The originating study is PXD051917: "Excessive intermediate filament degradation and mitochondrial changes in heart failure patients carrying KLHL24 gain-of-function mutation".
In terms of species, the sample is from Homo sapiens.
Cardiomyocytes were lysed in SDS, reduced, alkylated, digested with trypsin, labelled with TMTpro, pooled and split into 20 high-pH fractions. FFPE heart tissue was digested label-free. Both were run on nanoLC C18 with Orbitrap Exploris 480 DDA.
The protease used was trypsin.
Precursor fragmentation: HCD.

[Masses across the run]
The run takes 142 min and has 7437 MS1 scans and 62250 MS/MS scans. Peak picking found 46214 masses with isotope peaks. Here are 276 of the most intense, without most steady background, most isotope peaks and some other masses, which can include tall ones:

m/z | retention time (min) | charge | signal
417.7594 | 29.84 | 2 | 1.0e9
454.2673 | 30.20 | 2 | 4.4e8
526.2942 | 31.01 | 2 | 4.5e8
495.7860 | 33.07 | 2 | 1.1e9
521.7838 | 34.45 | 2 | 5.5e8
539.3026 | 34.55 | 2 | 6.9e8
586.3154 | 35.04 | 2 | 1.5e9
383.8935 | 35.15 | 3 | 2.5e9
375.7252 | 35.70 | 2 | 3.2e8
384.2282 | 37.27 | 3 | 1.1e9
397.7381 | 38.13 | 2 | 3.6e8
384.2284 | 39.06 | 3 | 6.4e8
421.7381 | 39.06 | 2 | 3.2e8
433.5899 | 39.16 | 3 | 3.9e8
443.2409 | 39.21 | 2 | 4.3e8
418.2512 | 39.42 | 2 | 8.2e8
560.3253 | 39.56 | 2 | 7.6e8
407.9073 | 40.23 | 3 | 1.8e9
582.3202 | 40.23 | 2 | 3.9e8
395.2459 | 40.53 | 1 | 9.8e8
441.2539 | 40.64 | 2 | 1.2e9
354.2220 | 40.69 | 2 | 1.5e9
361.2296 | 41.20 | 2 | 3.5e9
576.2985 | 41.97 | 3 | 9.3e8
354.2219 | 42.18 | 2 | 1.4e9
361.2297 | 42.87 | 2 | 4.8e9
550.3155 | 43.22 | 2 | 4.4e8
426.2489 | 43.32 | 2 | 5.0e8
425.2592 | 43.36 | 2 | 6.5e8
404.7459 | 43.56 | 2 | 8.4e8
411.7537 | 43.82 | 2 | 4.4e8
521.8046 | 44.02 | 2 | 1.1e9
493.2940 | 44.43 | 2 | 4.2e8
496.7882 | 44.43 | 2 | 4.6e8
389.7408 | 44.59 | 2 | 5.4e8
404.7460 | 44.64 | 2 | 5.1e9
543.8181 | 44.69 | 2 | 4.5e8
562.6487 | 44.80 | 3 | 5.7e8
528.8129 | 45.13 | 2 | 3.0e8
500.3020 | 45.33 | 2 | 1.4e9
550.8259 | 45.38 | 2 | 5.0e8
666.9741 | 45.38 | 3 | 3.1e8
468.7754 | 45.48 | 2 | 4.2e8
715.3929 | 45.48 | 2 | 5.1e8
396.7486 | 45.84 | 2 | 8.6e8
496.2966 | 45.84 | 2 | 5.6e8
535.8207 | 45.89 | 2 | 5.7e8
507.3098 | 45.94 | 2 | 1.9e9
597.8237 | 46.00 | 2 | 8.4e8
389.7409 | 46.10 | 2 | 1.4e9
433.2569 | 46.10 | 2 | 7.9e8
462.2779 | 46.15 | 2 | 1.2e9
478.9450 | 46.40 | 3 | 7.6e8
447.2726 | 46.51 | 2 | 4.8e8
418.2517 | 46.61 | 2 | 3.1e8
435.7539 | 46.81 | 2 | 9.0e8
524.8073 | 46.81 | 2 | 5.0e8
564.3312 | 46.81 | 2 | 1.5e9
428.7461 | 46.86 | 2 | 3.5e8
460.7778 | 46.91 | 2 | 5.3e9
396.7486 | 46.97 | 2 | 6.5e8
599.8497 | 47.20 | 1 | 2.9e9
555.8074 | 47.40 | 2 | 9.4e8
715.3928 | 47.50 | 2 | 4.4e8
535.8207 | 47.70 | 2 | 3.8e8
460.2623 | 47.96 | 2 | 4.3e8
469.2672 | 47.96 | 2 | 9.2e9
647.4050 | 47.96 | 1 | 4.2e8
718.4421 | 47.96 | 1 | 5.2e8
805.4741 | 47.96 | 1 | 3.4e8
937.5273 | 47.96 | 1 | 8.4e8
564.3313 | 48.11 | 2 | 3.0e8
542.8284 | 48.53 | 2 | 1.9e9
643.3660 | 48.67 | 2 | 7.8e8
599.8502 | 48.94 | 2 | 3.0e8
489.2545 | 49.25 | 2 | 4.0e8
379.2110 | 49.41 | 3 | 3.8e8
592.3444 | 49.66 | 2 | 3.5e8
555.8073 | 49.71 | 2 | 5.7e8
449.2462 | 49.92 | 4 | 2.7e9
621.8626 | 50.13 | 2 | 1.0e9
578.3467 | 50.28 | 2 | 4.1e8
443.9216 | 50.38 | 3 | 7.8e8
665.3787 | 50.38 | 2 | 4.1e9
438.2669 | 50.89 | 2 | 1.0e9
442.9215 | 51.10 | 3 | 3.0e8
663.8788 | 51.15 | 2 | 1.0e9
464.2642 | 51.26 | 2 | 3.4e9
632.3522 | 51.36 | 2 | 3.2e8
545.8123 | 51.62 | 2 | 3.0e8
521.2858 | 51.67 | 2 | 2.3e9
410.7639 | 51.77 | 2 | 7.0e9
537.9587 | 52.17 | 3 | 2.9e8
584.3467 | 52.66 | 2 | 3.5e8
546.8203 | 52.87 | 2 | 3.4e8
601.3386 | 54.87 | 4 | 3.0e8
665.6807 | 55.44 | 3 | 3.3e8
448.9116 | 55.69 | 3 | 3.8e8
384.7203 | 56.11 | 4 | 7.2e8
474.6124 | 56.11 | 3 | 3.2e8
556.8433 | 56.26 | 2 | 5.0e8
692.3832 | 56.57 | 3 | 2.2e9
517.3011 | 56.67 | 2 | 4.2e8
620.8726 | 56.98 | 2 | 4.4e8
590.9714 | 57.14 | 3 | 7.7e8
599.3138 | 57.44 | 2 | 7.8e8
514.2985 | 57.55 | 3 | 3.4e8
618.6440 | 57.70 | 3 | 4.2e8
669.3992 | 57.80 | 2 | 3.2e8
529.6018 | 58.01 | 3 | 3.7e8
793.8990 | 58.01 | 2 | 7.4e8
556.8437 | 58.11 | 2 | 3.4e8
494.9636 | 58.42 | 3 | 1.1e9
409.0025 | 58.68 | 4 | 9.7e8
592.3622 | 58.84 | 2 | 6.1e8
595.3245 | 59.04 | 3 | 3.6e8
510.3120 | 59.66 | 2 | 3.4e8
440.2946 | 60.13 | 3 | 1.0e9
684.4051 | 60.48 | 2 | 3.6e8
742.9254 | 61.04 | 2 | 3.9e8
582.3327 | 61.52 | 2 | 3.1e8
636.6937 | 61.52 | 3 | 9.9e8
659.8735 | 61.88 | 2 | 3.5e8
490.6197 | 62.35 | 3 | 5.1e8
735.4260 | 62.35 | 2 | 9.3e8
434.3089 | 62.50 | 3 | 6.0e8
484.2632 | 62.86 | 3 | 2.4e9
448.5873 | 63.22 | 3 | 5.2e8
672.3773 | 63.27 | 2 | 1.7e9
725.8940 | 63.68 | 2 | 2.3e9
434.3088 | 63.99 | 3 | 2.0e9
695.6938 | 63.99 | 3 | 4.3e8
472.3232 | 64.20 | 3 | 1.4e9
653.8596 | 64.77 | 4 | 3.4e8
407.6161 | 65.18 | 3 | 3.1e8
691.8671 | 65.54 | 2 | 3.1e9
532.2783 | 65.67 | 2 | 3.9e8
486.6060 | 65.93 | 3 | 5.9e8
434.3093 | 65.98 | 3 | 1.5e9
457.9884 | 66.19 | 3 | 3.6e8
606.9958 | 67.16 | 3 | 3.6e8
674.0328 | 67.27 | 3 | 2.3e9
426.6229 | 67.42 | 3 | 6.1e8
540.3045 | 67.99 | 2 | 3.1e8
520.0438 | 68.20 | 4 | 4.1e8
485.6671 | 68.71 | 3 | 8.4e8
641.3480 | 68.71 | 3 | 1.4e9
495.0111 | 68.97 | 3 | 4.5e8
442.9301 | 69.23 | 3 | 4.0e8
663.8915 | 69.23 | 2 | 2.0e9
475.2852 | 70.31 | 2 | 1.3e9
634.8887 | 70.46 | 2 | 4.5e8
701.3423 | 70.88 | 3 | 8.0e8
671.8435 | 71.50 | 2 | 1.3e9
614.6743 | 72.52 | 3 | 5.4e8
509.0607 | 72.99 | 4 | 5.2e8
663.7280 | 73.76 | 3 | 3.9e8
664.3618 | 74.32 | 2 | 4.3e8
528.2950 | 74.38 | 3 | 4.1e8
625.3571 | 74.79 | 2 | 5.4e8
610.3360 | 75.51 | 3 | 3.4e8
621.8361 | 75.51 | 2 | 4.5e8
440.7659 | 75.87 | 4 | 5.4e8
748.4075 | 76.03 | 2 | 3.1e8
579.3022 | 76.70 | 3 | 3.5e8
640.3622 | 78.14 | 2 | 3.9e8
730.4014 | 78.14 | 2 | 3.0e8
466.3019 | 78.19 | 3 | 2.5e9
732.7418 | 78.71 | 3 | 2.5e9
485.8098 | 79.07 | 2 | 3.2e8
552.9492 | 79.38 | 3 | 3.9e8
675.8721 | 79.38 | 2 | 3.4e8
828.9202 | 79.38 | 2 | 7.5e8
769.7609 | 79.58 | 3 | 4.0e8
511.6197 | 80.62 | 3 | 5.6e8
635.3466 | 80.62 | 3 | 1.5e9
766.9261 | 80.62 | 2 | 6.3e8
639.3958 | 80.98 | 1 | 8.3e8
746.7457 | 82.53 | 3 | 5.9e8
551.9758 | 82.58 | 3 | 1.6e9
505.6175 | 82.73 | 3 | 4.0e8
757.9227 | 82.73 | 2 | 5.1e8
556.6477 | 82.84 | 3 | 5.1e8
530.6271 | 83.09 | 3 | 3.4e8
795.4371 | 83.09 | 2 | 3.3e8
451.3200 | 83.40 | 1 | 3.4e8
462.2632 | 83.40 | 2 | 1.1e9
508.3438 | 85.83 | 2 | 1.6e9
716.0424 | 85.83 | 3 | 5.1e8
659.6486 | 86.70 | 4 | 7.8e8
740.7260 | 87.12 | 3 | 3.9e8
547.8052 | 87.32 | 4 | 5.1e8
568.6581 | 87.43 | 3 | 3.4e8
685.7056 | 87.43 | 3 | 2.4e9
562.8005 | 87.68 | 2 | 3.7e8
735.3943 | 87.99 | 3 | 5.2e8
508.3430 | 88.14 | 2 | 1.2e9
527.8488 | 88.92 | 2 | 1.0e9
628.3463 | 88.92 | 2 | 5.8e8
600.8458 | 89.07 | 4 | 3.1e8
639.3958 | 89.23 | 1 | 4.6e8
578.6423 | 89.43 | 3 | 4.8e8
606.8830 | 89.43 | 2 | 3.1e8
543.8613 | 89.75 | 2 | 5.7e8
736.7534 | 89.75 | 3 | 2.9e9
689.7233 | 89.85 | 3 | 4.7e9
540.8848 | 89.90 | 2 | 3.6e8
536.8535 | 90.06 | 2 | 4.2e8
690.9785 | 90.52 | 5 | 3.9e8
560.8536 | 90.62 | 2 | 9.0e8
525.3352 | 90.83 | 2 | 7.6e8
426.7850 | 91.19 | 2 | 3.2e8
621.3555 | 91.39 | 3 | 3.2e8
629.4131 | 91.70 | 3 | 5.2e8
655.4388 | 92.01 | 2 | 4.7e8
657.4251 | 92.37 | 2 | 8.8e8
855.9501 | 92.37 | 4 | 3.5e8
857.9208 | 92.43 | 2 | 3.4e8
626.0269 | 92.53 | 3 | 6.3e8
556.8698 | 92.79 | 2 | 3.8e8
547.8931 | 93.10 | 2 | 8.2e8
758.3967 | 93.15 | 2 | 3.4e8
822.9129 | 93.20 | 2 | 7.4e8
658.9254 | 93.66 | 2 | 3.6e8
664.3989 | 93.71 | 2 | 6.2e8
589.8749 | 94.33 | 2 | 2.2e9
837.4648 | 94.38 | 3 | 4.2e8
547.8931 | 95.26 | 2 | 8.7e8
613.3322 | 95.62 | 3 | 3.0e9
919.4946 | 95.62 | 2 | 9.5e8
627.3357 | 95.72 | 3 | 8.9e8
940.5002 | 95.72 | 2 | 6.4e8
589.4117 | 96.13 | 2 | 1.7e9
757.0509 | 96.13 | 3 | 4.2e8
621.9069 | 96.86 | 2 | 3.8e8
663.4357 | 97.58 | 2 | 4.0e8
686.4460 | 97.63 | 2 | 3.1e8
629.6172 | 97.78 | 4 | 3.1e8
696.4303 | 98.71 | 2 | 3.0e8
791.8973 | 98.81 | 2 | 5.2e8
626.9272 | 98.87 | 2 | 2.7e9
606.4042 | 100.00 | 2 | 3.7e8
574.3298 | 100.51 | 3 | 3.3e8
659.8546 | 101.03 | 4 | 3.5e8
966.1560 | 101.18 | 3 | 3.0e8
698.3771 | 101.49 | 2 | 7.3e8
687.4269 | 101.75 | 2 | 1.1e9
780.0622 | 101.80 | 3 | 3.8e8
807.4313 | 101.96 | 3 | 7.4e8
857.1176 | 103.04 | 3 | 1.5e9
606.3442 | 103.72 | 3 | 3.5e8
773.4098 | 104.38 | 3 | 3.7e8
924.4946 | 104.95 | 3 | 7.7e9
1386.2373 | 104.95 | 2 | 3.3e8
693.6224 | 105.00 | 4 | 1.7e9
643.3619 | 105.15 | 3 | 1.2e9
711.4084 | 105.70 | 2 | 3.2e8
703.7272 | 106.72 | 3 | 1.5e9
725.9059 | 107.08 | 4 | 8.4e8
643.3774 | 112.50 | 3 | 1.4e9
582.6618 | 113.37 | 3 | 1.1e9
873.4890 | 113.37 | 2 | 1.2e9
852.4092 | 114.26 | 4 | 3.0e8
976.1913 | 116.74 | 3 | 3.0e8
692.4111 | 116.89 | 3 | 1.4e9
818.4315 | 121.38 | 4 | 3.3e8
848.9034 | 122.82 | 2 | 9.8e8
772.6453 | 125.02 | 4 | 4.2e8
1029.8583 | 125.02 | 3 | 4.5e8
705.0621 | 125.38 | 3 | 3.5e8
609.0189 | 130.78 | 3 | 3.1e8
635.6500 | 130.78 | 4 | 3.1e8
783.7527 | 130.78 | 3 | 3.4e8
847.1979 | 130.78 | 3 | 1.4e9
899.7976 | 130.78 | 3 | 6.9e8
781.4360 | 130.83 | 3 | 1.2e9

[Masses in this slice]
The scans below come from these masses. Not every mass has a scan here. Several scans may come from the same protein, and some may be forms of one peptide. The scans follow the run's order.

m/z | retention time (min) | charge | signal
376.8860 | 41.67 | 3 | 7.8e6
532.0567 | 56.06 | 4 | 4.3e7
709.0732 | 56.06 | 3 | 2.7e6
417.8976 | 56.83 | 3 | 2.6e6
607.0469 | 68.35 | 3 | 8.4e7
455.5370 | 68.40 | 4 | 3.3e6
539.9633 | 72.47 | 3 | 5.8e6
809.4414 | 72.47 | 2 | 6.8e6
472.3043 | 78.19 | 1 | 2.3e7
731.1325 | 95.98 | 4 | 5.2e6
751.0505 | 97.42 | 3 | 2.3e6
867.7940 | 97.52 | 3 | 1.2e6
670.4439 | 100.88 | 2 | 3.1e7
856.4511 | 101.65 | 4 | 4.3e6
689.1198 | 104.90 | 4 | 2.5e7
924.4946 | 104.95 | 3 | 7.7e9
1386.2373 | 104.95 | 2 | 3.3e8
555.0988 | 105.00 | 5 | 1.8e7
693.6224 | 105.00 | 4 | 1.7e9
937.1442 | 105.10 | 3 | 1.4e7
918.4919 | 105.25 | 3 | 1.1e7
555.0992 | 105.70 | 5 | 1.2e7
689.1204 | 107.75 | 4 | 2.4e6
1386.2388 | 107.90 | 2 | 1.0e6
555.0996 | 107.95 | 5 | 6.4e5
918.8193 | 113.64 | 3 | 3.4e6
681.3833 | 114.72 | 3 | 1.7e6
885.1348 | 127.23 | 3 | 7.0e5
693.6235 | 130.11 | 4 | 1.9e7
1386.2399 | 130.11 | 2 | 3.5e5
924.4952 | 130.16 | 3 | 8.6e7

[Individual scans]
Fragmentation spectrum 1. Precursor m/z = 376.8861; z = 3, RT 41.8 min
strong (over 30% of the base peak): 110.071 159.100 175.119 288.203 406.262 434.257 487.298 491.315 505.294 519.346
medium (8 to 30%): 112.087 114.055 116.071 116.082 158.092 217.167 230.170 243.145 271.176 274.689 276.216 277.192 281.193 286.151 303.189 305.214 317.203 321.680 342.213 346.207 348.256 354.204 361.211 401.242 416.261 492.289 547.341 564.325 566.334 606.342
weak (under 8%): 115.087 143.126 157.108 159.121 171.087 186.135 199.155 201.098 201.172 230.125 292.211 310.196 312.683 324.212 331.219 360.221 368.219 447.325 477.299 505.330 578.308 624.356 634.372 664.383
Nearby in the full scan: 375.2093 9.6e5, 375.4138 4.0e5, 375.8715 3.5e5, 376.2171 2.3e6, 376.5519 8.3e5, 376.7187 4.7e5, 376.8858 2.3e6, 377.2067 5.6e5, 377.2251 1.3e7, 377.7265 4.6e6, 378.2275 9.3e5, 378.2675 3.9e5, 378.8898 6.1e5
Matches:
1) [+304.2071]-AEHALQR (0.90)
From: Exostosin-like 2 (EXTL2, Q9UBQ6)
Assignments: 175.119 is y1 +R, 416.261 is y3 +LQ, 487.298 is y4 +A, 624.356 is y5 +H, 312.683 is y5(2+), 505.294 is b2 +[+304.2071]-AE, 321.680 is b3(2+) +H, 157.108 is y1-H2O, 158.092 is y1-NH3, 286.151 is y2-NH3, 348.256 is a1, 477.299 is a2, 110.071 is imm. H, 112.087 is imm. R-NH3, 305.214 is cleaved tag

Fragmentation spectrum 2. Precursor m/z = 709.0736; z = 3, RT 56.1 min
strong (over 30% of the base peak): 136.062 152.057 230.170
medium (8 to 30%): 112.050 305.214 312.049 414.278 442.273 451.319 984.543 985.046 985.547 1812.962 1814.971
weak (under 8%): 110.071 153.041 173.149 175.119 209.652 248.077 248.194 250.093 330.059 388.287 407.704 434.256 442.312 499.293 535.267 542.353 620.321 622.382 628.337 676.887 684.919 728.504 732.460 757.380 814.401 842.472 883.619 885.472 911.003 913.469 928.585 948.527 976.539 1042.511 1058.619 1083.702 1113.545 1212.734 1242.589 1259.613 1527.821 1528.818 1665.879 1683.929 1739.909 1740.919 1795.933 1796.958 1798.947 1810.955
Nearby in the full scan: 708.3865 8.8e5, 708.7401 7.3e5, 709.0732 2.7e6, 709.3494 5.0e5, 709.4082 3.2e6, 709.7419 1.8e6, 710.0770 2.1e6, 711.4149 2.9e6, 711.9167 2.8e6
Matches:
1) [+304.2071]-HGEEGVEAEK[+304.2071]K[+304.2071] (0.99)
From: Damage-control phosphatase ARMT1 (ARMT1, Q9H993)
Assignments: 451.319 is y1 +K[+304.2071], 883.619 is y2 +K[+304.2071], 442.312 is y2(2+), 1083.702 is y4 +AE, 542.353 is y4(2+), 1212.734 is y5 +E, 684.919 is y7(2+) +GV, 1683.929 is y10 +GEE, 842.472 is y10(2+), 442.273 is b1 +[+304.2071]-H, 499.293 is b2 +G, 628.337 is b3 +E, 757.380 is b4 +E, 814.401 is b5 +G, 407.704 is b5(2+), 913.469 is b6 +V, 1042.511 is b7 +E, 1113.545 is b8 +A, 1242.589 is b9 +E, 414.278 is a1, 885.472 is a6, 110.071 is imm. H, 305.214 is cleaved tag

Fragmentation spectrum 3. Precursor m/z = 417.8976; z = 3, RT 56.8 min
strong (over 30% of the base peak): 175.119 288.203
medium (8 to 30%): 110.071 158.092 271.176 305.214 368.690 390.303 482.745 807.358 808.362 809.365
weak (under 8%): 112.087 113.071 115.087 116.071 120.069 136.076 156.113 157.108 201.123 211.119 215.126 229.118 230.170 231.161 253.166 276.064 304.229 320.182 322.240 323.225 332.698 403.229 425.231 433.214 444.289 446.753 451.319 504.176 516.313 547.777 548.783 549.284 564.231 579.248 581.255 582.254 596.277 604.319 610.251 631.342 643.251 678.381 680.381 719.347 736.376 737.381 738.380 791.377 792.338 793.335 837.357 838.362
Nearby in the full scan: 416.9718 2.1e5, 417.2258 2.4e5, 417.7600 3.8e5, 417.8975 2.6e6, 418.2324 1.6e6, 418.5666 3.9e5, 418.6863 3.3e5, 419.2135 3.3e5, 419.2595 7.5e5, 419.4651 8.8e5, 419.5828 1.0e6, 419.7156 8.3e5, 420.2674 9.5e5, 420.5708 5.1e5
Matches:
1) [+304.2071]-RC[+57.0215]DLDLR (0.45)
2) [+304.2071]-RC[+57.0215]DDLLR (0.30)
The order of two neighbouring residues is in doubt.
Assignments for the first candidate: 175.119 is y1 +R, 288.203 is y2 +L, 403.229 is y3 +D, 516.313 is y4 +L, 631.342 is y5 +D, 211.119 is y5(3+), 791.377 is y6 +C[+57.0215], 231.161 is b1(2+) +[+304.2071]-R, 736.376 is b3 +C[+57.0215]D, 368.690 is b3(2+), 425.231 is b4(2+) +L, 482.745 is b5(2+) +D, 157.108 is y1-H2O, 158.092 is y1-NH3, 271.176 is y2-NH3, 604.319 is b2-NH3, 719.347 is b3-NH3, 201.123 is internal DL-CO, 229.118 is internal DL, 276.064 is internal C[+57.0215]D, 504.176 is internal C[+57.0215]DLD, 112.087 is imm. R-NH3, 305.214 is cleaved tag

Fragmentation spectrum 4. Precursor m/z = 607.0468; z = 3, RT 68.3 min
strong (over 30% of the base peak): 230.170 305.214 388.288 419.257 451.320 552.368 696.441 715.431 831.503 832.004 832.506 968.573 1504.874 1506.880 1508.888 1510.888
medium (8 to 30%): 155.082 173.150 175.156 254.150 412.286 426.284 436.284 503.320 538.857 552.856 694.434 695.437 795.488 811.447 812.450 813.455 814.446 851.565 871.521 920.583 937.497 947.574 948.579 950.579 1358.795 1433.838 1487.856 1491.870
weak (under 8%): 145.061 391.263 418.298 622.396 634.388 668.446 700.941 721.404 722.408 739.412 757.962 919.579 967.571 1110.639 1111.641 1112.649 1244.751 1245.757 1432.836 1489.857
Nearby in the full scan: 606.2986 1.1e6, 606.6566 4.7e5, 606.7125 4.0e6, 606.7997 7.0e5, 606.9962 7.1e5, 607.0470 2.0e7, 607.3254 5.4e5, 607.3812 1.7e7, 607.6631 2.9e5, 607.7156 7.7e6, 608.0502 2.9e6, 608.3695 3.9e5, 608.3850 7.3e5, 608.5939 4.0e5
Matches:
1) [+304.2071]-NK[+304.2071]PGVYTK[+304.2071] (0.99)
From: Serine protease 1 (PRSS1, P00760, Bos taurus) (or a close relative), a common contaminant
Assignments: 451.320 is y1 +K[+304.2071], 552.368 is y2 +T, 715.431 is y3 +Y, 871.521 is y5 +GV, 968.573 is y6 +P, 700.941 is y7(2+) +K[+304.2071], 419.257 is b1 +[+304.2071]-N, 851.565 is b2 +K[+304.2071], 426.284 is b2(2+), 503.320 is b4(2+) +PG, 552.856 is b5(2+) +V, 634.388 is b6(2+) +Y, 391.263 is a1, 254.150 is internal PGV, 305.214 is cleaved tag

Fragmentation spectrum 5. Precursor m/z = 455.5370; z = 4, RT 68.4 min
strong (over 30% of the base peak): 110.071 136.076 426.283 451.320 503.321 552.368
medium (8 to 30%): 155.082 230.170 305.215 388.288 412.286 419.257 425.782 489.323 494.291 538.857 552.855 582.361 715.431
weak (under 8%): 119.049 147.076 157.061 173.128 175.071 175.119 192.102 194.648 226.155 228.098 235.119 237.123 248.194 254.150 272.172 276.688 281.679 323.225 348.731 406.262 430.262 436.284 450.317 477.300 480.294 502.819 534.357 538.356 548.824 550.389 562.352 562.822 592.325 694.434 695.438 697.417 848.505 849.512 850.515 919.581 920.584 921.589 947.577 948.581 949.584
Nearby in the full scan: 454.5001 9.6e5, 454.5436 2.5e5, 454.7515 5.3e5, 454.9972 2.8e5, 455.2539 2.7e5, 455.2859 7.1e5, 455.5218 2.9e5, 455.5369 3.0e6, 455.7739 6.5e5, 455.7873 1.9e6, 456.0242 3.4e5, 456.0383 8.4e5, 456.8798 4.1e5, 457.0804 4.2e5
Same neutral mass as scan 4, at another charge and at about the same time. The peaks in common include scan 4's b1, b2(2+), b4(2+), b5(2+), y1, y2 and y3.
Matches:
1) [+304.2071]-NK[+304.2071]PGVYTK[+304.2071] (0.99)
From: Serine protease 1 (PRSS1, P00760, Bos taurus) (or a close relative), a common contaminant
Assignments: 451.320 is y1 +K[+304.2071], 552.368 is y2 +T, 276.688 is y2(2+), 715.431 is y3 +Y, 419.257 is b1 +[+304.2071]-N, 426.283 is b2(2+) +K[+304.2071], 503.321 is b4(2+) +PG, 552.855 is b5(2+) +V, 534.357 is y2-H2O, 697.417 is y3-H2O, 155.082 is internal PG, 254.150 is internal PGV, 136.076 is imm. Y, 305.215 is cleaved tag

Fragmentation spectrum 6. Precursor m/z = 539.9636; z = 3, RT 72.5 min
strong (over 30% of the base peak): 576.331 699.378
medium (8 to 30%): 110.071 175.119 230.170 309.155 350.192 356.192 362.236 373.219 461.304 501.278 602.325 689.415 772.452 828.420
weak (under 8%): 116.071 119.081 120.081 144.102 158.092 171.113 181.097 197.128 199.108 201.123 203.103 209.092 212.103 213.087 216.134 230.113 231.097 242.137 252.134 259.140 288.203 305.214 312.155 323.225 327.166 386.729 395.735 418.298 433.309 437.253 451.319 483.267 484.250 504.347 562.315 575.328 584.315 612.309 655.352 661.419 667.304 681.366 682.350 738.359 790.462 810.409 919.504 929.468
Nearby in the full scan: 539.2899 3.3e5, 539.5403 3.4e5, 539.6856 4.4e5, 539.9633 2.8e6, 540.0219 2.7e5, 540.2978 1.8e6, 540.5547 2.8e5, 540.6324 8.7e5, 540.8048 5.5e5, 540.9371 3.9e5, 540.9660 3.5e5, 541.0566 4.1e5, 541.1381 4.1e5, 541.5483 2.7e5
Matches:
1) [+304.2071]-GVDLTEPTQPTR (0.99)
From: Ras-related protein Rab-5A (RAB5A, P20339)
Assignments: 175.119 is y1 +R, 373.219 is y3 +PT, 501.278 is y4 +Q, 602.325 is y5 +T, 699.378 is y6 +P, 350.192 is y6(2+), 828.420 is y7 +E, 929.468 is y8 +T, 362.236 is b1 +[+304.2071]-G, 461.304 is b2 +V, 576.331 is b3 +D, 689.415 is b4 +L, 790.462 is b5 +T, 919.504 is b6 +E, 158.092 is y1-NH3, 259.140 is y2-NH3, 356.192 is y3-NH3, 483.267 is y4-H2O, 484.250 is y4-NH3, 242.137 is y4-H2O(2+), 584.315 is y5-H2O, 681.366 is y6-H2O, 682.350 is y6-NH3, 810.409 is y7-H2O, 772.452 is b5-H2O, 433.309 is a2, 661.419 is a4, 171.113 is internal PT-CO, 181.097 is internal PT-H2O, 199.108 is internal PT, 203.103 is internal TE-CO, 212.103 is internal TQ-H2O, 213.087 is internal TE-H2O, 230.113 is internal TQ, 231.097 is internal TE, 309.155 is internal PTQ-H2O, 327.166 is internal PTQ, 305.214 is cleaved tag

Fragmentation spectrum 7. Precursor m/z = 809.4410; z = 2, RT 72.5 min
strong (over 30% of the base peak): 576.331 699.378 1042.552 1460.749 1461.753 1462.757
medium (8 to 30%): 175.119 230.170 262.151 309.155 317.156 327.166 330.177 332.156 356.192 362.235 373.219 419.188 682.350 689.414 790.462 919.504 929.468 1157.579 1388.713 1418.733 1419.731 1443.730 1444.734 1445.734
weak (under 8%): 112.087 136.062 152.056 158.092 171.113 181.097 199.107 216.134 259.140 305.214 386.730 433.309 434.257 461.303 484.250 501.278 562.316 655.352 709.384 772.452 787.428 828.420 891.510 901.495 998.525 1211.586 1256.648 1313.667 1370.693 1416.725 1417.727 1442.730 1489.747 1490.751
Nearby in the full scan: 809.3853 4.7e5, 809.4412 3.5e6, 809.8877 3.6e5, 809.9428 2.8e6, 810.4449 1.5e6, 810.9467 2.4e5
Same neutral mass as scan 6, in a different charge state and at about the same time. The peaks in common include scan 6's b5, b6, y1, y3, y4, y6, y7 and y8.
Matches:
1) [+304.2071]-GVDLTEPTQPTR (0.99)
From: Ras-related protein Rab-5A (RAB5A, P20339)
Assignments: 175.119 is y1 +R, 373.219 is y3 +PT, 501.278 is y4 +Q, 699.378 is y6 +PT, 828.420 is y7 +E, 929.468 is y8 +T, 1042.552 is y9 +L, 1157.579 is y10 +D, 1256.648 is y11 +V, 362.235 is b1 +[+304.2071]-G, 461.303 is b2 +V, 576.331 is b3 +D, 689.414 is b4 +L, 790.462 is b5 +T, 919.504 is b6 +E, 158.092 is y1-NH3, 259.140 is y2-NH3, 356.192 is y3-NH3, 484.250 is y4-NH3, 682.350 is y6-NH3, 772.452 is b5-H2O, 901.495 is b6-H2O, 433.309 is a2, 891.510 is a6, 171.113 is internal PT-CO, 181.097 is internal PT-H2O, 199.107 is internal PT, 309.155 is internal PTQ-H2O, 327.166 is internal PTQ, 112.087 is imm. R-NH3, 305.214 is cleaved tag

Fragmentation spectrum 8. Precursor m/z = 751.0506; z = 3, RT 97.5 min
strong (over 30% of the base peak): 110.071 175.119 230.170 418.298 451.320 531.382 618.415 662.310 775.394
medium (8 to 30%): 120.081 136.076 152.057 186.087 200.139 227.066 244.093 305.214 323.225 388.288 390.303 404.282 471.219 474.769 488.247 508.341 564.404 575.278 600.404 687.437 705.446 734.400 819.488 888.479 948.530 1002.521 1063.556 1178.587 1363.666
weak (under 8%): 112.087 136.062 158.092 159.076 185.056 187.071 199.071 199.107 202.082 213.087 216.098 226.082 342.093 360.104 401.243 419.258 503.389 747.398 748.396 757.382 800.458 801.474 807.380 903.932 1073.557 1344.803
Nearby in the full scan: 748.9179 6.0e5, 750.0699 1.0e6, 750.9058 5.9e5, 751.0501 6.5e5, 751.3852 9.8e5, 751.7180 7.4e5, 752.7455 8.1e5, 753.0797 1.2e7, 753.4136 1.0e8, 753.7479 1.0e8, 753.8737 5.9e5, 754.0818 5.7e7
Matches:
1) [+304.2071]-LLSSNEDDANILSSPTDR (0.99)
From: Mediator of RNA polymerase II transcription subunit 24 (MED24, O75448)
Assignments: 175.119 is y1 +R, 488.247 is y4 +PTD, 575.278 is y5 +S, 662.310 is y6 +S, 775.394 is y7 +L, 888.479 is y8 +I, 1002.521 is y9 +N, 1073.557 is y10 +A, 418.298 is b1 +[+304.2071]-L, 531.382 is b2 +L, 618.415 is b3 +S, 705.446 is b4 +S, 819.488 is b5 +N, 948.530 is b6 +E, 1063.556 is b7 +D, 1178.587 is b8 +D, 1363.666 is b10 +AN, 158.092 is y1-NH3, 471.219 is y4-NH3, 757.382 is y7-H2O, 600.404 is b3-H2O, 687.437 is b4-H2O, 801.474 is b5-H2O, 390.303 is a1, 503.389 is a2, 159.076 is internal DA-CO, 186.087 is internal AN, 187.071 is internal DA, 199.107 is internal PT, 202.082 is internal SN, 216.098 is internal NE-CO, 226.082 is internal NE-H2O, 244.093 is internal NE, 342.093 is internal EDD-H2O, 360.104 is internal EDD, 401.243 is internal ILSS, 112.087 is imm. R-NH3, 305.214 is cleaved tag

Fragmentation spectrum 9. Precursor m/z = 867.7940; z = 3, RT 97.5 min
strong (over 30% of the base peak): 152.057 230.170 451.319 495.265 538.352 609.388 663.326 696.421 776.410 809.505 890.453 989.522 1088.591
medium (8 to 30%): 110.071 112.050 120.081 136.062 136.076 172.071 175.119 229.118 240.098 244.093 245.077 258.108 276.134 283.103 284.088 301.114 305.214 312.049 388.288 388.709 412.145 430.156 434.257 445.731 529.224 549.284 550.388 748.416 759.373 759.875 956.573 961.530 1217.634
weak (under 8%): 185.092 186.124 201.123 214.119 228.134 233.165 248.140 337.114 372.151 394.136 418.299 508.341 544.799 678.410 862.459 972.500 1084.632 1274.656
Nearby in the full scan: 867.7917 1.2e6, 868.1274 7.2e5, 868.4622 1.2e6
Matches:
1) [+304.2071]-EDNINVVEGNEQFISASK[+304.2071] (0.99)
From: Serine protease 1 (PRSS1, P00760, Bos taurus), a common contaminant
Assignments: 451.319 is y1 +K[+304.2071], 538.352 is y2 +S, 609.388 is y3 +A, 696.421 is y4 +S, 809.505 is y5 +I, 956.573 is y6 +F, 1084.632 is y7 +Q, 434.257 is b1 +[+304.2071]-E, 549.284 is b2 +D, 663.326 is b3 +N, 776.410 is b4 +I, 890.453 is b5 +N, 989.522 is b6 +V, 1088.591 is b7 +V, 1217.634 is b8 +E, 1274.656 is b9 +G, 678.410 is y4-H2O, 972.500 is b6-NH3, 748.416 is a4, 862.459 is a5, 961.530 is a6, 172.071 is internal GN, 186.124 is internal NV-CO, 201.123 is internal IS, 214.119 is internal NV, 228.134 is internal NI, 229.118 is internal VE, 240.098 is internal EQ-H2O, 244.093 is internal NE, 248.140 is internal QF-CO, 258.108 is internal EQ, 276.134 is internal QF, 283.103 is internal EGN-H2O, 301.114 is internal EGN, 372.151 is internal NEQ, 430.156 is internal EGNE, 120.081 is imm. F, 305.214 is cleaved tag

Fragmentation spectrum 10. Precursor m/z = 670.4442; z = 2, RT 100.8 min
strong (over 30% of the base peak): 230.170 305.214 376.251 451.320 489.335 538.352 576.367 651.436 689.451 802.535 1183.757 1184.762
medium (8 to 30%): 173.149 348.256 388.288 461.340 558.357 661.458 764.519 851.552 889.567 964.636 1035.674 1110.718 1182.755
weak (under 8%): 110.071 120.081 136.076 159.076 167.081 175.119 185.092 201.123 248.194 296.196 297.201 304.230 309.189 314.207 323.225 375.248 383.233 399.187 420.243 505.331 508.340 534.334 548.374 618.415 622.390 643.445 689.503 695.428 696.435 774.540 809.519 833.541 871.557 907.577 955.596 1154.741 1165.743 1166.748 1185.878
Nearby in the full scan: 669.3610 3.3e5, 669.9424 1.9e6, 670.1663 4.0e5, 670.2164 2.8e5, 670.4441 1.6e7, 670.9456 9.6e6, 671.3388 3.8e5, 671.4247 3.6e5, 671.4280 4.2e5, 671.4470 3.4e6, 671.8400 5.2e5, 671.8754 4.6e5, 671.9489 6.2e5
Matches:
1) [+304.2071]-AISLLSK[+304.2071] (0.70)
2) [+304.2071]-ALSLISK[+304.2071] (0.15)
3) [+304.2071]-ALSLLSK[+304.2071] (0.15)
Leucine and isoleucine cannot be told apart here.
From: Damage-control phosphatase ARMT1 (ARMT1, Q9H993) (or a close relative)
Assignments for the first candidate: 451.320 is y1 +K[+304.2071], 538.352 is y2 +S, 651.436 is y3 +L, 764.519 is y4 +L, 851.552 is y5 +S, 964.636 is y6 +I, 376.251 is b1 +[+304.2071]-A, 489.335 is b2 +I, 576.367 is b3 +S, 689.451 is b4 +L, 802.535 is b5 +L, 889.567 is b6 +S, 833.541 is y5-H2O, 558.357 is b3-H2O, 871.557 is b6-H2O, 348.256 is a1, 461.340 is a2, 548.374 is a3, 661.458 is a4, 774.540 is a5, 201.123 is internal IS, 296.196 is internal ISL-H2O, 314.207 is internal ISL, 305.214 is cleaved tag

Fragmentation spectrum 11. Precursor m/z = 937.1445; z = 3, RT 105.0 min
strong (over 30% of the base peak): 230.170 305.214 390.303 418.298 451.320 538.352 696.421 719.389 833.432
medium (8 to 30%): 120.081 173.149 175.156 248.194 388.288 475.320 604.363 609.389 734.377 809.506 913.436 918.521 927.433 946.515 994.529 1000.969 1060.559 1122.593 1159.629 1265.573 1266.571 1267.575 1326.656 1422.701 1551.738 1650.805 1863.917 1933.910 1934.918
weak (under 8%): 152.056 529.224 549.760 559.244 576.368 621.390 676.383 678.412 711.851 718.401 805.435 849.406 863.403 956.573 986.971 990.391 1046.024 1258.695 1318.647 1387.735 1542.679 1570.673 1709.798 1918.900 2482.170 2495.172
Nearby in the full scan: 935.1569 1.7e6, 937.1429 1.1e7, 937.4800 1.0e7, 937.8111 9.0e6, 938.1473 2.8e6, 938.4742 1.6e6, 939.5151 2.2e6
Matches: unassigned

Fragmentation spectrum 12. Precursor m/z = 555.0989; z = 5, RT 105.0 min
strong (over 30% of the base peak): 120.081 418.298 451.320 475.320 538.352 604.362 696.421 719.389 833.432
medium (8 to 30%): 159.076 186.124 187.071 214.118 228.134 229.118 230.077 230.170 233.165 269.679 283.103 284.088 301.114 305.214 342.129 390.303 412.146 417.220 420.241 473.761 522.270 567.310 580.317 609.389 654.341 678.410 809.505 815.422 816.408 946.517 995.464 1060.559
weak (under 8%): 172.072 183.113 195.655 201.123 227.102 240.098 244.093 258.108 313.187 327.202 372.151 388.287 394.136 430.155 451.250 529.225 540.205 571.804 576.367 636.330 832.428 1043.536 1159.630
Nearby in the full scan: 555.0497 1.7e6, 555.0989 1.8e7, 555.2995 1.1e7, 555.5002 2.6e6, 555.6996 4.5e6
Compared with scan 9, this peptide measures about 170.10 Da heavier. Shared peaks include that scan's y1, y2, y3, y4 and y5. Shifted by that mass: scan 9's b1 to 604.362 (b3 here), b2 to 719.389 (b4 here), b3 to 833.432 (b5 here), b4 to 946.517 (b6 here), b5 to 1060.559 (b7 here).
Matches:
1) [+304.2071]-LGEDNINVVEGNEQFISASK[+304.2071] (0.99)
From: Serine protease 1 (PRSS1, P00760, Bos taurus), a common contaminant
Assignments: 451.320 is y1 +K[+304.2071], 538.352 is y2 +S, 269.679 is y2(2+), 609.389 is y3 +A, 696.421 is y4 +S, 809.505 is y5 +I, 418.298 is b1 +[+304.2071]-L, 475.320 is b2 +G, 604.362 is b3 +E, 719.389 is b4 +D, 833.432 is b5 +N, 946.517 is b6 +I, 1060.559 is b7 +N, 1159.630 is b8 +V, 678.410 is y4-H2O, 815.422 is b5-H2O, 816.408 is b5-NH3, 1043.536 is b7-NH3, 390.303 is a1, 576.367 is a3, 159.076 is internal SA, 172.072 is internal GN, 183.113 is internal IS-H2O, 186.124 is internal NV-CO, 187.071 is internal GE, 201.123 is internal IS, 214.118 is internal NV, 228.134 is internal NI, 229.118 is internal VE, 230.077 is internal DN, 240.098 is internal EQ-H2O, 244.093 is internal NE, 258.108 is internal EQ, 283.103 is internal EGN-H2O, 301.114 is internal EGN, 313.187 is internal NVV, 327.202 is internal INV, 372.151 is internal NEQ, 430.155 is internal EGNE, 120.081 is imm. F, 305.214 is cleaved tag

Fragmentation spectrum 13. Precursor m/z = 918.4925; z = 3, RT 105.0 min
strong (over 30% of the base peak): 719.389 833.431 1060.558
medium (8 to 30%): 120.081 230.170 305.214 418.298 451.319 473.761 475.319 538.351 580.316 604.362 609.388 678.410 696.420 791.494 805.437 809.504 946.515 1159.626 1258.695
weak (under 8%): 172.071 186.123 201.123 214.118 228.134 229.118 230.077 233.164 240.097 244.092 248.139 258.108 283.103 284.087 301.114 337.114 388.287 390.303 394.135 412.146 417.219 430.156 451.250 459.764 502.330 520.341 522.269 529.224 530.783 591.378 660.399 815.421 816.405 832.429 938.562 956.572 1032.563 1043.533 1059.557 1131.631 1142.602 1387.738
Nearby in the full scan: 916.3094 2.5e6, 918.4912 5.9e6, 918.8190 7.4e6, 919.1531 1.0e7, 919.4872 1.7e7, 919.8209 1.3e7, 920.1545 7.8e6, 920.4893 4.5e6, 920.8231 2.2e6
Matches: none found

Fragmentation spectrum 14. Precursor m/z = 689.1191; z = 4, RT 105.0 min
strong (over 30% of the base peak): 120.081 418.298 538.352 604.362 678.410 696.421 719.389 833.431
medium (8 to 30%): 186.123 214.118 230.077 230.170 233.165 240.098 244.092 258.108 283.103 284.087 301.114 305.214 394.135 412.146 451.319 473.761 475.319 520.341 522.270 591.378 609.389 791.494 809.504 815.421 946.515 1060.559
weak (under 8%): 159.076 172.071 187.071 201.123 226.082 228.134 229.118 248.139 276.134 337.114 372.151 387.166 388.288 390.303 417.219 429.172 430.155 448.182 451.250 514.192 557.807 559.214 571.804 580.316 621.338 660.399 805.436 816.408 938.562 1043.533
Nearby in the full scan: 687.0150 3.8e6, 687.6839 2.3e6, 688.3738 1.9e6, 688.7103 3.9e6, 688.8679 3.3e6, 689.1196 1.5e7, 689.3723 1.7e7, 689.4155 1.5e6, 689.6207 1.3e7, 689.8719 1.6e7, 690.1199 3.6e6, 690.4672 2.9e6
Matches: no confident match

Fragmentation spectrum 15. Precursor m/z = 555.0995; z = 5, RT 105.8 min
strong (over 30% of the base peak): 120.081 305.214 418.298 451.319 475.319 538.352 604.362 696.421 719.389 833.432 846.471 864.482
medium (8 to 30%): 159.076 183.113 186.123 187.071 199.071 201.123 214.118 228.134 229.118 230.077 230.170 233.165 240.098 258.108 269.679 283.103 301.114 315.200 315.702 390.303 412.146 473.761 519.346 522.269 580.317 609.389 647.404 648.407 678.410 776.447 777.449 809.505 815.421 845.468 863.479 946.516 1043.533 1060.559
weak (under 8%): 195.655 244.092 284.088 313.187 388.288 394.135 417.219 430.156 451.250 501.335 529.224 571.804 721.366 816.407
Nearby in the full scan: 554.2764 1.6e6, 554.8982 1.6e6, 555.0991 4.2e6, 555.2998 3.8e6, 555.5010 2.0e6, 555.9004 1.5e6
The same precursor as scan 12. Recurring here: scan 12's b6, b7, y1, y2, y2(2+), y3, y4 and y5.
Matches:
1) [+304.2071]-LGEDNINVVEGNEQFISASK[+304.2071] (0.99)
From: Serine protease 1 (PRSS1, P00760, Bos taurus), a common contaminant
Assignments: 451.319 is y1 +K[+304.2071], 538.352 is y2 +S, 269.679 is y2(2+), 609.389 is y3 +A, 696.421 is y4 +S, 809.505 is y5 +I, 418.298 is b1 +[+304.2071]-L, 475.319 is b2 +G, 604.362 is b3 +E, 719.389 is b4 +D, 833.432 is b5 +N, 946.516 is b6 +I, 1060.559 is b7 +N, 678.410 is y4-H2O, 815.421 is b5-H2O, 816.407 is b5-NH3, 1043.533 is b7-NH3, 390.303 is a1, 159.076 is internal SA, 183.113 is internal IS-H2O, 186.123 is internal NV-CO, 187.071 is internal GE, 201.123 is internal IS, 214.118 is internal NV, 228.134 is internal NI, 229.118 is internal VE, 230.077 is internal DN, 240.098 is internal EQ-H2O, 244.092 is internal NE, 258.108 is internal EQ, 283.103 is internal EGN-H2O, 301.114 is internal EGN, 313.187 is internal NVV, 430.156 is internal EGNE, 120.081 is imm. F, 305.214 is cleaved tag

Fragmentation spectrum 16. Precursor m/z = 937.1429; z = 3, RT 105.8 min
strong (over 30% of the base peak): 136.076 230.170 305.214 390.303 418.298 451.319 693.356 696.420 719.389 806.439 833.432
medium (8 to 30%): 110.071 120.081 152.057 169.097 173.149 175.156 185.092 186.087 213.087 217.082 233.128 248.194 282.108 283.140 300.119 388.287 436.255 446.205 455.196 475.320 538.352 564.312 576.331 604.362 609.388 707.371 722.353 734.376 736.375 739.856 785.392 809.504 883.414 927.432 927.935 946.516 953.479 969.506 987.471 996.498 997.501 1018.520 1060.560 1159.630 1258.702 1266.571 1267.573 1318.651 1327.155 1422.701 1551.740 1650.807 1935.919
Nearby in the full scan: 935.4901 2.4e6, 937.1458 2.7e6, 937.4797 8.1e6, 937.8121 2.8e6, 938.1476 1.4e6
Relative to scan 15, this peptide measures about 37.95 Da heavier. Recurring here: scan 15's b5, b6, b7, y1, y2, y3, y4 and y5.
Matches:
1) [+304.2071]-LGEDNINVVEGNEQFISASK[+304.2071] plus a calcium ion in place of two protons (+37.947 Da), site not determined (0.90)
From: Serine protease 1 (PRSS1, P00760, Bos taurus), a common contaminant
Assignments: 451.319 is y1 +K[+304.2071], 538.352 is y2 +S, 609.388 is y3 +A, 696.420 is y4 +S, 809.504 is y5 +I, 1551.740 is y11, 1650.807 is y12 +V, 418.298 is b1 +[+304.2071]-L, 475.320 is b2 +G, 604.362 is b3 +E, 719.389 is b4 +D, 833.432 is b5 +N, 946.516 is b6 +I, 1060.560 is b7 +N, 1159.630 is b8 +V, 1258.702 is b9 +V, 390.303 is a1, 120.081 is imm. F, 305.214 is cleaved tag

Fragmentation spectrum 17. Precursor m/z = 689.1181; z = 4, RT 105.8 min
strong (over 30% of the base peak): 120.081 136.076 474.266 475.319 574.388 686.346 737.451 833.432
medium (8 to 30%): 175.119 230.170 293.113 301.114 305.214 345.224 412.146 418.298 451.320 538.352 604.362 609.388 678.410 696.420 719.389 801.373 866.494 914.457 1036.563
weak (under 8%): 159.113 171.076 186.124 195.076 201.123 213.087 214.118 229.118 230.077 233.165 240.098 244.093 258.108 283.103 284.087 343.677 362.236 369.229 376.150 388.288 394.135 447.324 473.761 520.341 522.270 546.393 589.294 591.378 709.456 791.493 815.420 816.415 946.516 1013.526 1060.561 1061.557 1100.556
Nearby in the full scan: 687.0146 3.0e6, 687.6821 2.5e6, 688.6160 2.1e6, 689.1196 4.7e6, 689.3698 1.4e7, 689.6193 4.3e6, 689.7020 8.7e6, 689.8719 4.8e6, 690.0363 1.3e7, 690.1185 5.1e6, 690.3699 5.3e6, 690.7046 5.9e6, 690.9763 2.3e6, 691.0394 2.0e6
Matches:
1) [+304.2071]-LGEDNINVVEGNEQFIS[-18.0106]ASK[+304.2071] (0.50)
2) [+304.2071]-LGEDNINVVE[-18.0106]GNEQFISASK[+304.2071] (0.15)
3) [+304.2071]-LGEDNINVVEGNE[-18.0106]QFISASK[+304.2071] (0.15)
These differ only in where the modification sits.
From: Serine protease 1 (PRSS1, P00760, Bos taurus), a common contaminant, if the peptide is right
Assignments for the first candidate: 451.320 is y1 +K[+304.2071], 538.352 is y2 +S, 609.388 is y3 +A, 678.410 is y4 +S[-18.0106], 791.493 is y5 +I, 418.298 is b1 +[+304.2071]-L, 475.319 is b2 +G, 604.362 is b3 +E, 719.389 is b4 +D, 833.432 is b5 +N, 946.516 is b6 +I, 1060.561 is b7 +N, 520.341 is y2-H2O, 591.378 is y3-H2O, 815.420 is b5-H2O, 447.324 is a2, 283.103 is internal EGN-H2O, 301.114 is internal EGN, 120.081 is imm. F, 305.214 is cleaved tag, 1061.557 is b7+i

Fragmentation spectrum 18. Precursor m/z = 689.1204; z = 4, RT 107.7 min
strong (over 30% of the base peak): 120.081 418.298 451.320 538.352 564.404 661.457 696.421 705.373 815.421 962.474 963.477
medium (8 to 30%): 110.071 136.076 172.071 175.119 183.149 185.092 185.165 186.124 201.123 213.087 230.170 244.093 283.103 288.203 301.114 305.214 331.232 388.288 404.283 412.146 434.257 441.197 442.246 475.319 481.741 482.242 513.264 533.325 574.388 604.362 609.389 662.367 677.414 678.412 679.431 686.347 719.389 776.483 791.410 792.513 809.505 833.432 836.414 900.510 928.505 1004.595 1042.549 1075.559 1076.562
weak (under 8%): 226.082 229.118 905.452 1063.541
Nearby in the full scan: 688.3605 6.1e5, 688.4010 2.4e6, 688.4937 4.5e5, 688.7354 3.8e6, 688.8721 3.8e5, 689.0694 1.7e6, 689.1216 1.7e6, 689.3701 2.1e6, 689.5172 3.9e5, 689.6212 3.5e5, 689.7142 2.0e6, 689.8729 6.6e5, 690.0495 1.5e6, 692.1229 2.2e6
Matches: no confident match

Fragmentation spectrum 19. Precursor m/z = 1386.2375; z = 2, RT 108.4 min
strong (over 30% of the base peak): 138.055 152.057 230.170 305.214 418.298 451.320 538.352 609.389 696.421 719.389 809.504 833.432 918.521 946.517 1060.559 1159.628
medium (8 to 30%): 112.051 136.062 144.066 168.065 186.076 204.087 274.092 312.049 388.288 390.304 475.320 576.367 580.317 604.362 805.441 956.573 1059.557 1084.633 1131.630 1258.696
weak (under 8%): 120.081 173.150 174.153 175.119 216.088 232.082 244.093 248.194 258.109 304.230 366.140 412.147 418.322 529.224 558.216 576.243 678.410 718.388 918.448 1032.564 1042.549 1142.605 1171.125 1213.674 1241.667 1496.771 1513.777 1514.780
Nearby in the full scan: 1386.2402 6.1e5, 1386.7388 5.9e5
The same neutral mass as scan 15, in a different charge state, but 3 min later. Shared peaks include that scan's b5, b6, b7, y1, y2, y3, y4 and y5.
Matches:
1) [+304.2071]-LGEDNINVVEGNEQFISASK[+304.2071] (0.99)
From: Serine protease 1 (PRSS1, P00760, Bos taurus), a common contaminant
Assignments: 451.320 is y1 +K[+304.2071], 538.352 is y2 +S, 609.389 is y3 +A, 696.421 is y4 +S, 809.504 is y5 +I, 956.573 is y6 +F, 1084.633 is y7 +Q, 1213.674 is y8 +E, 1513.777 is y11 +EGN, 418.298 is b1 +[+304.2071]-L, 475.320 is b2 +G, 604.362 is b3 +E, 719.389 is b4 +D, 833.432 is b5 +N, 946.517 is b6 +I, 1060.559 is b7 +N, 1159.628 is b8 +V, 1258.696 is b9 +V, 678.410 is y4-H2O, 1042.549 is b7-H2O, 1142.605 is b8-NH3, 1241.667 is b9-NH3, 390.304 is a1, 576.367 is a3, 805.441 is a5, 918.521 is a6, 1032.564 is a7, 1131.630 is a8, 244.093 is internal NE, 258.109 is internal EQ, 120.081 is imm. F, 305.214 is cleaved tag, 1514.780 is y11+i

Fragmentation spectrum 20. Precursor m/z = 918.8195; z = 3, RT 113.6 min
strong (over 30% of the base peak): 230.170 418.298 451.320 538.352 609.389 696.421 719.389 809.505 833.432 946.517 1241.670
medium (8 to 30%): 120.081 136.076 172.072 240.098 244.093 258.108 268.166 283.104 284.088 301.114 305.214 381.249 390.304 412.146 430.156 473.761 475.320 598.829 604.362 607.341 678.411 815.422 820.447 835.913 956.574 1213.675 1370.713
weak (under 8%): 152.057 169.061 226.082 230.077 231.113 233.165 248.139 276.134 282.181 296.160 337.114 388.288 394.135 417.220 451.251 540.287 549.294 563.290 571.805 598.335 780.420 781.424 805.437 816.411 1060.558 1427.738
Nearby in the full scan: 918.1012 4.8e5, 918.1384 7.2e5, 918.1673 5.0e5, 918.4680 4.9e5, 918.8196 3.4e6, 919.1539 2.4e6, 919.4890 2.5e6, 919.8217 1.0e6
Matches:
1) [+304.2071]-LGEDNIN[-17.0265]VVEGNEQFISASK[+304.2071] (0.40)
From: Serine protease 1 (PRSS1, P00760, Bos taurus), a common contaminant, if the peptide is right
Assignments: 451.320 is y1 +K[+304.2071], 538.352 is y2 +S, 609.389 is y3 +A, 696.421 is y4 +S, 809.505 is y5 +I, 956.574 is y6 +F, 1213.675 is y8 +EQ, 607.341 is y8(2+), 418.298 is b1 +[+304.2071]-L, 475.320 is b2 +G, 604.362 is b3 +E, 719.389 is b4 +D, 833.432 is b5 +N, 946.517 is b6 +I, 1241.670 is b9 +N[-17.0265]VV, 1370.713 is b10 +E, 1427.738 is b11 +G, 678.411 is y4-H2O, 598.335 is y8-H2O(2+), 598.829 is y8-NH3(2+), 815.422 is b5-H2O, 816.411 is b5-NH3, 390.304 is a1, 805.437 is a5, 172.072 is internal GN, 226.082 is internal NE-H2O, 230.077 is internal DN, 240.098 is internal EQ-H2O, 244.093 is internal NE, 248.139 is internal QF-CO, 258.108 is internal EQ, 276.134 is internal QF, 283.104 is internal EGN-H2O, 296.160 is internal N[-17.0265]VV, 301.114 is internal EGN, 430.156 is internal EGNE, 120.081 is imm. F, 305.214 is cleaved tag

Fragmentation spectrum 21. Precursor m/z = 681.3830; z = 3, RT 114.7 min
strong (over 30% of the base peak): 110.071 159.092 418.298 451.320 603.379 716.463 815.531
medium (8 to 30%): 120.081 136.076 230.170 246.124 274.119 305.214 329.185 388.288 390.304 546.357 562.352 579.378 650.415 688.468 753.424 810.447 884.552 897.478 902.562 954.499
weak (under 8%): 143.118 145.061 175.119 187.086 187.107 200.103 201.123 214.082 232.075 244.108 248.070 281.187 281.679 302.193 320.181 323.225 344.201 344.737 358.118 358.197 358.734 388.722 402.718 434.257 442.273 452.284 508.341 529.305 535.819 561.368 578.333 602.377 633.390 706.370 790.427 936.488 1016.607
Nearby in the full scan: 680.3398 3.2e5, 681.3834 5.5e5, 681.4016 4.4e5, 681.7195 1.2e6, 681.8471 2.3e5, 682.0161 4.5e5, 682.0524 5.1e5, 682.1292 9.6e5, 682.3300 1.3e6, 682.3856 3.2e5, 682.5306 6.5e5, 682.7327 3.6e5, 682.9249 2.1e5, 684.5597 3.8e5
Matches:
1) [+304.2071]-LQGIVSWGSGCAQK[+304.2071] (0.99)
From: Serine protease 1 (PRSS1, P00760, Bos taurus), a common contaminant
Assignments: 451.320 is y1 +K[+304.2071], 579.378 is y2 +Q, 650.415 is y3 +A, 753.424 is y4 +C, 810.447 is y5 +G, 897.478 is y6 +S, 954.499 is y7 +G, 418.298 is b1 +[+304.2071]-L, 546.357 is b2 +Q, 603.379 is b3 +G, 716.463 is b4 +I, 815.531 is b5 +V, 902.562 is b6 +S, 561.368 is y2-H2O, 562.352 is y2-NH3, 281.679 is y2-NH3(2+), 633.390 is y3-NH3, 936.488 is y7-H2O, 884.552 is b6-H2O, 390.304 is a1, 688.468 is a4, 145.061 is internal GS, 187.107 is internal VS, 200.103 is internal AQ, 232.075 is internal GCA, 244.108 is internal WG, 246.124 is internal SW-CO, 248.070 is internal SGC, 274.119 is internal SW, 159.092 is imm. W, 305.214 is cleaved tag

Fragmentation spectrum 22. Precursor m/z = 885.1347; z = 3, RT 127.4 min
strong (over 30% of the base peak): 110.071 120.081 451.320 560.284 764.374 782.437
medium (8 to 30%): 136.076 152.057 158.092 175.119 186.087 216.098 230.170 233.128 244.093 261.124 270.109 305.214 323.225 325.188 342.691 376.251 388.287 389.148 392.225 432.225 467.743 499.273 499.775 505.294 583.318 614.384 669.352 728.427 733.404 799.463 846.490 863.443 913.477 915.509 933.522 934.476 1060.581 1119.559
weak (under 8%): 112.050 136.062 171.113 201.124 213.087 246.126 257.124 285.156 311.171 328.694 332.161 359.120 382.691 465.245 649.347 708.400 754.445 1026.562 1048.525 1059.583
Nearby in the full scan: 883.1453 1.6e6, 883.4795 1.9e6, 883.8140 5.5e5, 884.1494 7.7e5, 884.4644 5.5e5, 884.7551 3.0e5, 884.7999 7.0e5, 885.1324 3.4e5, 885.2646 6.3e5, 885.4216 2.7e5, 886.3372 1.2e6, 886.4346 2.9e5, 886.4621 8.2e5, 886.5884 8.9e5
Matches:
1) [+304.2071]-YSNIMISQFGFPYANYK[+304.2071] selected as M+2 (0.99)
From: Exostosin-like 2 (EXTL2, Q9UBQ6)
Assignments: 451.320 is y1 +K[+304.2071], 614.384 is y2 +Y, 728.427 is y3 +N, 799.463 is y4 +A, 1059.583 is y6 +PY, 669.352 is b3 +[+304.2071]-YSN, 782.437 is b4 +I, 913.477 is b5 +M, 1026.562 is b6 +I, 754.445 is a4, 332.161 is internal PYA, 120.081 is imm. F, 136.076 is imm. Y, 305.214 is cleaved tag, 1060.581 is y6+i

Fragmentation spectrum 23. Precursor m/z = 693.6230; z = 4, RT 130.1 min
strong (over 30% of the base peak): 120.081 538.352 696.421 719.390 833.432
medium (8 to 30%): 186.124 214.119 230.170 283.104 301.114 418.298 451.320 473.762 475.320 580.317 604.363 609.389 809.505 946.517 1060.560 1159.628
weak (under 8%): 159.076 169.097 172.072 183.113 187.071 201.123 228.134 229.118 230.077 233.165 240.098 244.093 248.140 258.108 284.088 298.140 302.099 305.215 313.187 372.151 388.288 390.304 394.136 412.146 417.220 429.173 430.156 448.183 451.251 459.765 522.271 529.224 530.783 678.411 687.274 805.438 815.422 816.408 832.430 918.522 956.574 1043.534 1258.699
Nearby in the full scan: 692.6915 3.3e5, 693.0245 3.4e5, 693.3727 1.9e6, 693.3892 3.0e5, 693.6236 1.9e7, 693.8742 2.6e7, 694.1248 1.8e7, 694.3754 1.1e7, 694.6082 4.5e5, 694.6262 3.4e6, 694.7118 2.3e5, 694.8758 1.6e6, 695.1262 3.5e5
Same neutral mass as scan 15, at another charge, but 24 min later. Recurring here: that scan's b5, b6, b7, y1, y2, y3, y4 and y5.
Matches:
1) [+304.2071]-LGEDNINVVEGNEQFISASK[+304.2071] (0.99)
From: Serine protease 1 (PRSS1, P00760, Bos taurus), a common contaminant
Assignments: 451.320 is y1 +K[+304.2071], 538.352 is y2 +S, 609.389 is y3 +A, 696.421 is y4 +S, 809.505 is y5 +I, 956.574 is y6 +F, 418.298 is b1 +[+304.2071]-L, 475.320 is b2 +G, 604.363 is b3 +E, 719.390 is b4 +D, 833.432 is b5 +N, 946.517 is b6 +I, 1060.560 is b7 +N, 1159.628 is b8 +V, 1258.699 is b9 +V, 678.411 is y4-H2O, 815.422 is b5-H2O, 816.408 is b5-NH3, 1043.534 is b7-NH3, 390.304 is a1, 805.438 is a5, 918.522 is a6, 159.076 is internal SA, 172.072 is internal GN, 183.113 is internal IS-H2O, 186.124 is internal NV-CO, 187.071 is internal GE, 201.123 is internal IS, 214.119 is internal NV, 228.134 is internal NI, 229.118 is internal VE, 230.077 is internal DN, 240.098 is internal EQ-H2O, 244.093 is internal NE, 258.108 is internal EQ, 283.104 is internal EGN-H2O, 284.088 is internal GED-H2O, 301.114 is internal EGN, 302.099 is internal GED, 313.187 is internal NVV, 372.151 is internal NEQ, 429.173 is internal GNEQ, 430.156 is internal EGNE, 120.081 is imm. F, 305.215 is cleaved tag

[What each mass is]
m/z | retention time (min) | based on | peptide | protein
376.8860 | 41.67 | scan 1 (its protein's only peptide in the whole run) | [+304.2071]-AEHALQR | EXTL2 (rests on one peptide)
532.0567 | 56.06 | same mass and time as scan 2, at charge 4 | [+304.2071]-HGEEGVEAEK[+304.2071]K[+304.2071] | ARMT1
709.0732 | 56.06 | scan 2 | [+304.2071]-HGEEGVEAEK[+304.2071]K[+304.2071] | ARMT1
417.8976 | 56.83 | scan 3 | [+304.2071]-RC[+57.0215]DLDLR (only a guess) | -
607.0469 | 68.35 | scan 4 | [+304.2071]-NK[+304.2071]PGVYTK[+304.2071] | PRSS1 of Bos taurus (or a close relative), a contaminant
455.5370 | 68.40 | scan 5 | [+304.2071]-NK[+304.2071]PGVYTK[+304.2071] | PRSS1 of Bos taurus (or a close relative), a contaminant
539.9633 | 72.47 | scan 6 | [+304.2071]-GVDLTEPTQPTR | RAB5A
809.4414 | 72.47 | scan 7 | [+304.2071]-GVDLTEPTQPTR | RAB5A
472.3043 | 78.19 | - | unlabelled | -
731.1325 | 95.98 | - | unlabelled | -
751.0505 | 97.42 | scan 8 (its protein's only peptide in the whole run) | [+304.2071]-LLSSNEDDANILSSPTDR | MED24 (rests on one peptide)
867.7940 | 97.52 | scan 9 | [+304.2071]-EDNINVVEGNEQFISASK[+304.2071] | PRSS1 of Bos taurus, a contaminant
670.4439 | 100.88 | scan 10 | [+304.2071]-AISLLSK[+304.2071] (I or L uncertain) | ARMT1 (or a close relative)
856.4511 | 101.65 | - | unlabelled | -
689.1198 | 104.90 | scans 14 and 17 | [+304.2071]-LGEDNINVVEGNEQFIS[-18.0106]ASK[+304.2071] (only a guess) | PRSS1 of Bos taurus, a contaminant, if the peptide is right
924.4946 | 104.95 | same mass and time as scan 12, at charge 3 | [+304.2071]-LGEDNINVVEGNEQFISASK[+304.2071] | PRSS1 of Bos taurus, a contaminant
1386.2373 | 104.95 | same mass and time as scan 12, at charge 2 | [+304.2071]-LGEDNINVVEGNEQFISASK[+304.2071] | PRSS1 of Bos taurus, a contaminant
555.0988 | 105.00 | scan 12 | [+304.2071]-LGEDNINVVEGNEQFISASK[+304.2071] | PRSS1 of Bos taurus, a contaminant
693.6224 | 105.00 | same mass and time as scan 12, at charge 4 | [+304.2071]-LGEDNINVVEGNEQFISASK[+304.2071] | PRSS1 of Bos taurus, a contaminant
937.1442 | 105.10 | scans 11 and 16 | [+304.2071]-LGEDNINVVEGNEQFISASK[+304.2071] with a calcium ion in place of two protons (+37.947 Da); the site is not settled | PRSS1 of Bos taurus, a contaminant
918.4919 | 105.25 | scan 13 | unlabelled | -
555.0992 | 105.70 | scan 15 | [+304.2071]-LGEDNINVVEGNEQFISASK[+304.2071] | PRSS1 of Bos taurus, a contaminant
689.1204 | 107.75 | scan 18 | unlabelled | -
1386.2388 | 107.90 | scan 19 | [+304.2071]-LGEDNINVVEGNEQFISASK[+304.2071] | PRSS1 of Bos taurus, a contaminant
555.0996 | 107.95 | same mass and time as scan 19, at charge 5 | [+304.2071]-LGEDNINVVEGNEQFISASK[+304.2071] | PRSS1 of Bos taurus, a contaminant
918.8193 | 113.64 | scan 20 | [+304.2071]-LGEDNIN[-17.0265]VVEGNEQFISASK[+304.2071] (only a guess) | PRSS1 of Bos taurus, a contaminant, if the peptide is right
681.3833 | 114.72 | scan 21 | [+304.2071]-LQGIVSWGSGCAQK[+304.2071] | PRSS1 of Bos taurus, a contaminant
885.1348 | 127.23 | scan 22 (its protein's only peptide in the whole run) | [+304.2071]-YSNIMISQFGFPYANYK[+304.2071] selected as M+2 | EXTL2 (rests on one peptide)
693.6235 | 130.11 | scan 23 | [+304.2071]-LGEDNINVVEGNEQFISASK[+304.2071] | PRSS1 of Bos taurus, a contaminant
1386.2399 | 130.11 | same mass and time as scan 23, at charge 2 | [+304.2071]-LGEDNINVVEGNEQFISASK[+304.2071] | PRSS1 of Bos taurus, a contaminant
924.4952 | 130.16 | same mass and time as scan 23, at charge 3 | [+304.2071]-LGEDNINVVEGNEQFISASK[+304.2071] | PRSS1 of Bos taurus, a contaminant

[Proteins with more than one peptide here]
- Scans 1 and 22: 2 peptides of Exostosin-like 2 (EXTL2, Q9UBQ6). These scans cover residues 287-293 and 311-327 of its 330 residues.
- Scans 2 and 10: 2 peptides of Damage-control phosphatase ARMT1 (ARMT1, Q9H993). These scans cover residues 47-64 of its 441 residues. 1 of the peptides could also come from a close relative.
- Scans 4, 5, 9, 12, 15, 16, 19, 21 and 23: 4 peptides of Serine protease 1 (PRSS1, P00760, Bos taurus), a common contaminant. These scans cover residues 73-92 and 210-231 of its 246 residues. 1 of the peptides could also come from a close relative. Scans 17 and 20 may belong here too.